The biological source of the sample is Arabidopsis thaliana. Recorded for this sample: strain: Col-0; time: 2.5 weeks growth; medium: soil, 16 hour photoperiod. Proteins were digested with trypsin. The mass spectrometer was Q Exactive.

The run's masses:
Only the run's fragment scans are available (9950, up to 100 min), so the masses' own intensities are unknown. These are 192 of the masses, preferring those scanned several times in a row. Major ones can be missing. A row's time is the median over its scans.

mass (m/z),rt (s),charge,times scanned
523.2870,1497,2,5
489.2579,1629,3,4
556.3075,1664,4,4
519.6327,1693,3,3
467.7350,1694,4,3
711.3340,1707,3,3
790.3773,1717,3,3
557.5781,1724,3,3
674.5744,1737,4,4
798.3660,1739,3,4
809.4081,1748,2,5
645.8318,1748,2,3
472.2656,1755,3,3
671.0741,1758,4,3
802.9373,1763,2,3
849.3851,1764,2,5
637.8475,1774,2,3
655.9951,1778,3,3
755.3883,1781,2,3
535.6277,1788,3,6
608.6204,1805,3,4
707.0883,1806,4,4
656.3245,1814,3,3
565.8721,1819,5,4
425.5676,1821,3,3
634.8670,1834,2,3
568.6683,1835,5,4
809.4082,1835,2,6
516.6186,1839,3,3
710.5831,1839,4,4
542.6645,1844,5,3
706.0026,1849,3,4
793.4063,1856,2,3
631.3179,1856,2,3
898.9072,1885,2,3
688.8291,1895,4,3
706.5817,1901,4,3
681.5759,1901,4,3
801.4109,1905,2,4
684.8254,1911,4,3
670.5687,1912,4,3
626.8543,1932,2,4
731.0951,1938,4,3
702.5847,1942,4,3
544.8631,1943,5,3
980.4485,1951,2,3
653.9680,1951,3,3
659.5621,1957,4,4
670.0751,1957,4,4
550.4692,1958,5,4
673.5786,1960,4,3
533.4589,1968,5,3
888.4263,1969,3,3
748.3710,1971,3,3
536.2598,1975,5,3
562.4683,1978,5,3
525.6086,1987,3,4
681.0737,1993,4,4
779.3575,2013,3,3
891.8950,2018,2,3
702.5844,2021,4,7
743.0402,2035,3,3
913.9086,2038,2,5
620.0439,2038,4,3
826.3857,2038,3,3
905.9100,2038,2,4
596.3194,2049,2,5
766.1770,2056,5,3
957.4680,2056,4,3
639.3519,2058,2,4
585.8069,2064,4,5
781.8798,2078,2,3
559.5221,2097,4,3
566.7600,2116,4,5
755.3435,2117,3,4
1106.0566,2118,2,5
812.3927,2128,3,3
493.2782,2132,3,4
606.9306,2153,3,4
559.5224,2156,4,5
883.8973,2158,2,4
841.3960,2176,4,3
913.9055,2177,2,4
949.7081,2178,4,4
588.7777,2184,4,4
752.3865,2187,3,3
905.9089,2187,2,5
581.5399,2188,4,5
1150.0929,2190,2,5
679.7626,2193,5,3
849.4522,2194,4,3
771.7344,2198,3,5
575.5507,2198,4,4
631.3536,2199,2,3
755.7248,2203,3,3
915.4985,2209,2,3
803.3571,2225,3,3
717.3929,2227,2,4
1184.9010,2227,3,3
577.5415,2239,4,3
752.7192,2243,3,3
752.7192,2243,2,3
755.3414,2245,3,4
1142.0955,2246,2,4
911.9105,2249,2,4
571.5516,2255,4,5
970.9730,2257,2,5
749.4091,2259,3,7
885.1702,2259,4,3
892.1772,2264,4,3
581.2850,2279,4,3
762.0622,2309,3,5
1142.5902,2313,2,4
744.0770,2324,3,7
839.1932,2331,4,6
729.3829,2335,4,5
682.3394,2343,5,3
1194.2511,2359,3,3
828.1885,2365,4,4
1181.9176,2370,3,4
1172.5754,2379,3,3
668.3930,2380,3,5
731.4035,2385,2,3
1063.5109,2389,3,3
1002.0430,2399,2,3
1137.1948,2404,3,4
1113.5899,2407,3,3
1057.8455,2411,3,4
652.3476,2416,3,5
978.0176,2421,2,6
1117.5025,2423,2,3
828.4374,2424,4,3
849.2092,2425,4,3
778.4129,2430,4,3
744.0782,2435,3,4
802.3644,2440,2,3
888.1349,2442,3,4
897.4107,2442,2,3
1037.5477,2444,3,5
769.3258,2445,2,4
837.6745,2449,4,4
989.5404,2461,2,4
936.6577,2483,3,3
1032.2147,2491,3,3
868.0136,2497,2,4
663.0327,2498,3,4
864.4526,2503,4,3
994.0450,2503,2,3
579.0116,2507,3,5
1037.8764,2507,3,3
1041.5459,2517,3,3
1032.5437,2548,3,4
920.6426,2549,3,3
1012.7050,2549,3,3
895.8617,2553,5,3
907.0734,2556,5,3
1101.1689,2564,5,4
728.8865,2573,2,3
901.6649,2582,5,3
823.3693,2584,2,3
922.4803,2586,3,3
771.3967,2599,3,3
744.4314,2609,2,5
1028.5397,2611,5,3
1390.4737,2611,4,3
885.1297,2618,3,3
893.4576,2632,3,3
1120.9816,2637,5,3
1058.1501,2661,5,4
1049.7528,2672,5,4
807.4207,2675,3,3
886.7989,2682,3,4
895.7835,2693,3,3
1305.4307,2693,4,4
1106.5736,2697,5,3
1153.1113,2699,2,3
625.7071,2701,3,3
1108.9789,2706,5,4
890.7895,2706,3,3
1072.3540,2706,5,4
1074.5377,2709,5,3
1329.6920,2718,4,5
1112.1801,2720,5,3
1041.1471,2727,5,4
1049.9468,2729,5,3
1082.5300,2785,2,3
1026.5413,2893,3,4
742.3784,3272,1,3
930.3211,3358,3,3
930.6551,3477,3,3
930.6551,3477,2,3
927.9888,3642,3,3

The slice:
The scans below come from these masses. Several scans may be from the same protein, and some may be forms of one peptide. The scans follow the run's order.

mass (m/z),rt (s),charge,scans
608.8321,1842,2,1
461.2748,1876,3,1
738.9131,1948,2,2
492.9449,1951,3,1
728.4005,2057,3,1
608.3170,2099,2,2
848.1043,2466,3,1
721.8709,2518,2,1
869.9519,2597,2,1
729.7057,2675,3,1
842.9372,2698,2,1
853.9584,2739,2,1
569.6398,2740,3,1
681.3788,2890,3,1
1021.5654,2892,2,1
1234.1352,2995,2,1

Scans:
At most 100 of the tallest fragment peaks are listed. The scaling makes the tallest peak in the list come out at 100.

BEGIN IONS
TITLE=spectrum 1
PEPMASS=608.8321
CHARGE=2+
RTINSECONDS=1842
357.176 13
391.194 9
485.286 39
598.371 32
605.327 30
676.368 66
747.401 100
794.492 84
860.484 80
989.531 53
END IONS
Sequences that fit: {"AGVELAATISER": "very high, 99%"}
Source protein: Alternative NAD(P)H-ubiquinone oxidoreductase C1, chloroplastic/mitochondrial (NDC1, Q8GXR9)
Peak labels:
- 391.19: y3
- 605.33: y5
- 676.37: y6
- 747.40: y7
- 860.48: y8
- 989.53: y9
- 357.18: b4

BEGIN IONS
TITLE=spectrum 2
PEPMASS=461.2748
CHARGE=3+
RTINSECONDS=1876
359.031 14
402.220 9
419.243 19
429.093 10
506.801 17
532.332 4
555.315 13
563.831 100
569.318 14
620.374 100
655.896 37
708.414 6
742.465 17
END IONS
Sequences that fit: {"AAINNRPLLPFR": "very high, 99%"}
Source protein: Alternative NAD(P)H-ubiquinone oxidoreductase C1, chloroplastic/mitochondrial (NDC1, Q8GXR9)
Peak labels:
- 419.24: y3
- 532.33: y4
- 742.47: y6
- 563.83: y9(2+)
- 620.37: y10(2+)
- 655.90: y11(2+)
- 402.22: y3-NH3
- 555.32: y9-NH3(2+)

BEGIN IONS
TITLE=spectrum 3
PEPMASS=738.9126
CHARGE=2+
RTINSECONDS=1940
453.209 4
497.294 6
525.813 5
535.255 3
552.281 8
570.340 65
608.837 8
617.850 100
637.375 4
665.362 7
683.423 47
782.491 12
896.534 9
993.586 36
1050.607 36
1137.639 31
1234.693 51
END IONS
Sequences that fit: {"LEPSGPNVLPLNAR": "very high, 99%"}
Source protein: Alternative NAD(P)H-ubiquinone oxidoreductase C1, chloroplastic/mitochondrial (NDC1, Q8GXR9)
Peak labels:
- 570.34: y5
- 683.42: y6
- 782.49: y7
- 896.53: y8
- 993.59: y9
- 497.29: y9(2+)
- 1050.61: y10
- 1137.64: y11
- 1234.69: y12
- 617.85: y12(2+)
- 453.21: int(PSGPN)
- 552.28: int(PSGPNV)

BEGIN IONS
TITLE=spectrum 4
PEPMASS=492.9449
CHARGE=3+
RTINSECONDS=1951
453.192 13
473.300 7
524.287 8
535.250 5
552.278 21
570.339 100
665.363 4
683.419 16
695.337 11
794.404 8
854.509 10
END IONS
Sequences that fit: {"LEPSGPNVLPLNAR": "low, 60%"}
Source protein: Alternative NAD(P)H-ubiquinone oxidoreductase C1, chloroplastic/mitochondrial (NDC1, Q8GXR9), if the peptide is right
Peak labels:
- 570.34: y5
- 683.42: y6
- 695.34: b7
- 794.40: b8
- 552.28: int(PSGPNV)

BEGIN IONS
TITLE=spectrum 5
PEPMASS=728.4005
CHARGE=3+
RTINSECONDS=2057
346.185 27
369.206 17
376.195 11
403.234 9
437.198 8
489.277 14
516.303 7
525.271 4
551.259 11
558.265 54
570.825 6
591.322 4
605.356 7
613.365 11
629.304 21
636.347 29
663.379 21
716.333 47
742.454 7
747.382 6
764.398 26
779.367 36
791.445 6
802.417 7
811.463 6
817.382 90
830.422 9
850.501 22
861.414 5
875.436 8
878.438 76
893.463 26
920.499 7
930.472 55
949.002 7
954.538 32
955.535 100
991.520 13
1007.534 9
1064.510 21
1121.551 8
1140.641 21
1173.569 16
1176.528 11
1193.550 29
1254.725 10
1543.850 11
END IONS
Sequences that fit: {"GIVQSINVSKNILTSAPDGNR": "high, 90%"}
Source protein: Alternative NAD(P)H-ubiquinone oxidoreductase C1, chloroplastic/mitochondrial (NDC1, Q8GXR9)
Peak labels:
- 346.19: y3
- 558.27: y5
- 629.30: y6
- 716.33: y7
- 817.38: y8
- 930.47: y9
- 811.46: b8
- 1140.64: b11
- 570.83: b11(2+)
- 949.00: y18-NH3(2+)

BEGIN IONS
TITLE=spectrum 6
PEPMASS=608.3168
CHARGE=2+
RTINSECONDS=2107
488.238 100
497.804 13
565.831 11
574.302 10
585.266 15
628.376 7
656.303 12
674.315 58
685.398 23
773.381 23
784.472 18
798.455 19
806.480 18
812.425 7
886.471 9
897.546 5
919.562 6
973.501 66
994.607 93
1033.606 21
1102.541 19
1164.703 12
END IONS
Sequences that fit: {"LESLVWPEDK": "very high, 99%"}
Source protein: Alternative NAD(P)H-ubiquinone oxidoreductase C1, chloroplastic/mitochondrial (NDC1, Q8GXR9)
Peak labels:
- 488.24: y4
- 674.32: y5
- 773.38: y6
- 886.47: y7
- 973.50: y8
- 1102.54: y9
- 656.30: y5-H2O
Another precursor seems to contribute: NIPGNYGLPIVGPIKDR/3 at m/z 608.35, with y5 628.38, y6 685.40, y7 784.47, y9 994.61

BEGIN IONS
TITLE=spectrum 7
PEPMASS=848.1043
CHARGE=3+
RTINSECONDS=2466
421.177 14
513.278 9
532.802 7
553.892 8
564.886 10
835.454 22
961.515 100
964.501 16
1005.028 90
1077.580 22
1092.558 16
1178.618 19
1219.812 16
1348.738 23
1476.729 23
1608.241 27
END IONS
Sequences that fit: {"YDAAISPSFIEGLTLEGPIGH[Carbamidomethyl]AAR": "very low, 35%"}
Source protein: Alternative NAD(P)H-ubiquinone oxidoreductase C1, chloroplastic/mitochondrial (NDC1, Q8GXR9), if the peptide is right
Peak labels:
- 835.45: y8
- 964.50: y9
- 1077.58: y10
- 1178.62: y11
- 1348.74: y13
- 961.52: y18(2+)
- 1005.03: y19(2+)
- 421.18: b4

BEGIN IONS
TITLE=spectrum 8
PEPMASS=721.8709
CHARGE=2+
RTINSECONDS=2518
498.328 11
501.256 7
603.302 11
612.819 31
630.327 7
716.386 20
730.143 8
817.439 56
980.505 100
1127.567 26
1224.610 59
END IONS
Sequences that fit: {"AFPFYTLEDAIR": "very high, 99%"}
Source protein: Alternative NAD(P)H-ubiquinone oxidoreductase C1, chloroplastic/mitochondrial (NDC1, Q8GXR9)
Peak labels:
- 603.30: y5
- 716.39: y6
- 817.44: y7
- 980.51: y8
- 1127.57: y9
- 1224.61: y10
- 612.82: y10(2+)

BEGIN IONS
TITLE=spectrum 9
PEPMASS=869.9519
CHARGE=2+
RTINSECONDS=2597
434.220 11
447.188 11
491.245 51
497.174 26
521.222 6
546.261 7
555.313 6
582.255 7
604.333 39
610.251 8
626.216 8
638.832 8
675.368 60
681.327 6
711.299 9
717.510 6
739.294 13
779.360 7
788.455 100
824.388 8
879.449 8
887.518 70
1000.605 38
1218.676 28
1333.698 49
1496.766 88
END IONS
Sequences that fit: {"IEYDW[Dioxidation]LVLALGAESK": "high, 90%"}
Source protein: Alternative NAD(P)H-ubiquinone oxidoreductase C1, chloroplastic/mitochondrial (NDC1, Q8GXR9)
Peak labels:
- 434.22: y4
- 491.25: y5
- 604.33: y6
- 675.37: y7
- 788.46: y8
- 887.52: y9
- 1000.61: y10
- 1218.68: y11
- 1333.70: y12
- 1496.77: y13
- 521.22: b4
- 739.29: b5
- 711.30: a5
- 447.19: int(DW[Dioxidation]L)
- 610.25: int(YDW[Dioxidation]L)

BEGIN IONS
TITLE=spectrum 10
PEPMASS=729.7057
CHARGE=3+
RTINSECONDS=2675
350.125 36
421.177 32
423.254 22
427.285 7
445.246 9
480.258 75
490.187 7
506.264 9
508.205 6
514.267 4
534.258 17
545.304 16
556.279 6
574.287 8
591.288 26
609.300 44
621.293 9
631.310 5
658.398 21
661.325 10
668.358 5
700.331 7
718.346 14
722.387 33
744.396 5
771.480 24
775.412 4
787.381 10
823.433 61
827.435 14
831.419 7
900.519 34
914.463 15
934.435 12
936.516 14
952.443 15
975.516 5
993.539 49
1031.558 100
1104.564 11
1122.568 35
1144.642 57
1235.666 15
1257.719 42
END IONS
Sequences that fit: {"YDAAISPSFIEGLTLEGPIGH": "very high, 99%"}
Source protein: Alternative NAD(P)H-ubiquinone oxidoreductase C1, chloroplastic/mitochondrial (NDC1, Q8GXR9)
Peak labels:
- 480.26: y5
- 609.30: y6
- 722.39: y7
- 823.43: y8
- 936.52: y9
- 993.54: y10
- 1235.67: y12
- 827.44: y16(2+)
- 421.18: b4
- 534.26: b5
- 621.29: b6
- 718.35: b7
- 952.44: b9
- 591.29: y6-H2O
- 1104.56: y11-H2O
- 700.33: b7-H2O
- 934.44: b9-H2O
- 506.26: a5
- 445.25: int(PSFI)
- 574.29: int(PSFIE)
- 631.31: int(PSFIEG)

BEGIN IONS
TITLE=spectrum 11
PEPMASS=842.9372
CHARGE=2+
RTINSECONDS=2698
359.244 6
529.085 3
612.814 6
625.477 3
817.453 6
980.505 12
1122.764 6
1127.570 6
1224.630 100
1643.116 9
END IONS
Against scan 8, the neutral mass is about 242.13 Da heavier. Shared peaks include that scan's y7, y8, y9, y10 and y10(2+).
Sequences that fit: {"ELAFPFYTLEDAIR": "high, 90%"}
Source protein: Alternative NAD(P)H-ubiquinone oxidoreductase C1, chloroplastic/mitochondrial (NDC1, Q8GXR9)
Peak labels:
- 359.24: y3
- 817.45: y7
- 980.51: y8
- 1127.57: y9
- 1224.63: y10
- 612.81: y10(2+)

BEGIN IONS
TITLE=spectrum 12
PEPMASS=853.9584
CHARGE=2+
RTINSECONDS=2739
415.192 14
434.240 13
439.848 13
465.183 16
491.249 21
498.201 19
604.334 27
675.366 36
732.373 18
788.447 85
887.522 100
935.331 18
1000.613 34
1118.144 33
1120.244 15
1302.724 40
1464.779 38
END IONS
Compared with scan 9, this peptide measures about 31.99 Da lighter. Recurring here: that scan's y5, y6, y7, y8, y9 and y10. Moved by the same mass: that scan's y13 to 1464.78.
Sequences that fit: {"IEYDWLVLALGAESK": "very high, 99%"}
Source protein: Alternative NAD(P)H-ubiquinone oxidoreductase C1, chloroplastic/mitochondrial (NDC1, Q8GXR9)
Peak labels:
- 491.25: y5
- 604.33: y6
- 675.37: y7
- 788.45: y8
- 887.52: y9
- 1000.61: y10
- 1464.78: y13

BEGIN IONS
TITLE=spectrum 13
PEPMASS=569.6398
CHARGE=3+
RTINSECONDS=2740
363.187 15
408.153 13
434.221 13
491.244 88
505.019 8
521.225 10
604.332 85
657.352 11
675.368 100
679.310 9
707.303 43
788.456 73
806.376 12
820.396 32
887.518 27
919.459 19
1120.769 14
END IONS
Same neutral mass as scan 12, at another charge and at about the same time. The peaks in common include that scan's y5, y6, y7, y8 and y9.
Sequences that fit: {"IEYDWLVLALGAESK": "very high, 99%"}
Source protein: Alternative NAD(P)H-ubiquinone oxidoreductase C1, chloroplastic/mitochondrial (NDC1, Q8GXR9)
Peak labels:
- 363.19: y3
- 434.22: y4
- 491.24: y5
- 604.33: y6
- 675.37: y7
- 788.46: y8
- 887.52: y9
- 521.23: b4
- 707.30: b5
- 820.40: b6
- 919.46: b7
- 657.35: y7-H2O
- 679.31: a5

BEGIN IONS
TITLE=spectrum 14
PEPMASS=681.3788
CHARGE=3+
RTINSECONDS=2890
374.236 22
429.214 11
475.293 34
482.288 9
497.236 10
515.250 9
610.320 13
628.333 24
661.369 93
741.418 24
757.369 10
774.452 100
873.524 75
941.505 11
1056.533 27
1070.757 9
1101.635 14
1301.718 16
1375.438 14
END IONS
Sequences that fit: {"GLESQIIEADIVLWTVGAK": "very high, 99%"}
Source protein: Alternative NAD(P)H-ubiquinone oxidoreductase C1, chloroplastic/mitochondrial (NDC1, Q8GXR9)
Peak labels:
- 374.24: y4
- 475.29: y5
- 661.37: y6
- 774.45: y7
- 873.52: y8
- 1101.64: y10
- 1301.72: y12
- 515.25: b5
- 628.33: b6
- 741.42: b7
- 941.51: b9
- 1056.53: b10
- 497.24: b5-H2O
- 610.32: b6-H2O

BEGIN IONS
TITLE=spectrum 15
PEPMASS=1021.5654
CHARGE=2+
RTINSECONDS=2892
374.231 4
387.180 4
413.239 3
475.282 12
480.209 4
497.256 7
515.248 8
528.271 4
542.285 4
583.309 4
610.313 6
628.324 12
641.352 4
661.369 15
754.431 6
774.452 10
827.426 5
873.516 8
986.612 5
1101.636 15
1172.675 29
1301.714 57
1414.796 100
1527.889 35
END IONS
The same neutral mass as scan 14, at another charge and at about the same time. Shared peaks include that scan's b5, b6, y5, y6, y7, y8, y10 and y12.
Sequences that fit: {"GLESQIIEADIVLWTVGAK": "very high, 99%"}
Source protein: Alternative NAD(P)H-ubiquinone oxidoreductase C1, chloroplastic/mitochondrial (NDC1, Q8GXR9)
Peak labels:
- 475.28: y5
- 661.37: y6
- 774.45: y7
- 873.52: y8
- 986.61: y9
- 1101.64: y10
- 1172.68: y11
- 1301.71: y12
- 1414.80: y13
- 1527.89: y14
- 387.18: b4
- 515.25: b5
- 628.32: b6
- 610.31: b6-H2O

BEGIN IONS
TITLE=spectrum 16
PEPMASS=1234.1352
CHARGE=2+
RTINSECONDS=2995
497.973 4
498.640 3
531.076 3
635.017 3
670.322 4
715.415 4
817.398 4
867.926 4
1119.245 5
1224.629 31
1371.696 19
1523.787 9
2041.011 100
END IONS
Sequences that fit: {"LDVVPGAMELAFPFYTLEDAIR": "low, 60%"}
Source protein: Alternative NAD(P)H-ubiquinone oxidoreductase C1, chloroplastic/mitochondrial (NDC1, Q8GXR9), if the peptide is right
Peak labels:
- 1224.63: y10
- 1371.70: y11
- 2041.01: y18

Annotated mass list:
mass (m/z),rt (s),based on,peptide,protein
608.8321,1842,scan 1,AGVELAATISER,NDC1
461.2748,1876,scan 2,AAINNRPLLPFR,NDC1
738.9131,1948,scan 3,LEPSGPNVLPLNAR,NDC1
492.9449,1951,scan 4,LEPSGPNVLPLNAR (uncertain),"NDC1, if the peptide is right"
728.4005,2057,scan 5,GIVQSINVSKNILTSAPDGNR,NDC1
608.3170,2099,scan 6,LESLVWPEDK,NDC1
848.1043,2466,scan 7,YDAAISPSFIEGLTLEGPIGH[Carbamidomethyl]AAR (only a guess),"NDC1, if the peptide is right"
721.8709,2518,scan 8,AFPFYTLEDAIR,NDC1
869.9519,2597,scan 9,IEYDW[Dioxidation]LVLALGAESK,NDC1
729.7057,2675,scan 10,YDAAISPSFIEGLTLEGPIGH,NDC1
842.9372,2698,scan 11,ELAFPFYTLEDAIR,NDC1
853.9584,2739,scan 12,IEYDWLVLALGAESK,NDC1
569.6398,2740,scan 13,IEYDWLVLALGAESK,NDC1
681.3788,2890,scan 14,GLESQIIEADIVLWTVGAK,NDC1
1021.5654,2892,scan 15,GLESQIIEADIVLWTVGAK,NDC1
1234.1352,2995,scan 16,LDVVPGAMELAFPFYTLEDAIR (uncertain),"NDC1, if the peptide is right"

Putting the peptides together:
- Scans 1, 2, 3, 5, 6, 8, 9, 10, 11, 12, 13, 14 and 15: 10 peptides of Alternative NAD(P)H-ubiquinone oxidoreductase C1, chloroplastic/mitochondrial (NDC1, Q8GXR9). These scans cover residues 99-108, 191-205, 214-227, 256-267, 272-292, 337-355, 361-374, 428-439 and 452-472 of its 519 residues. Scans 4, 7 and 16 may belong here too.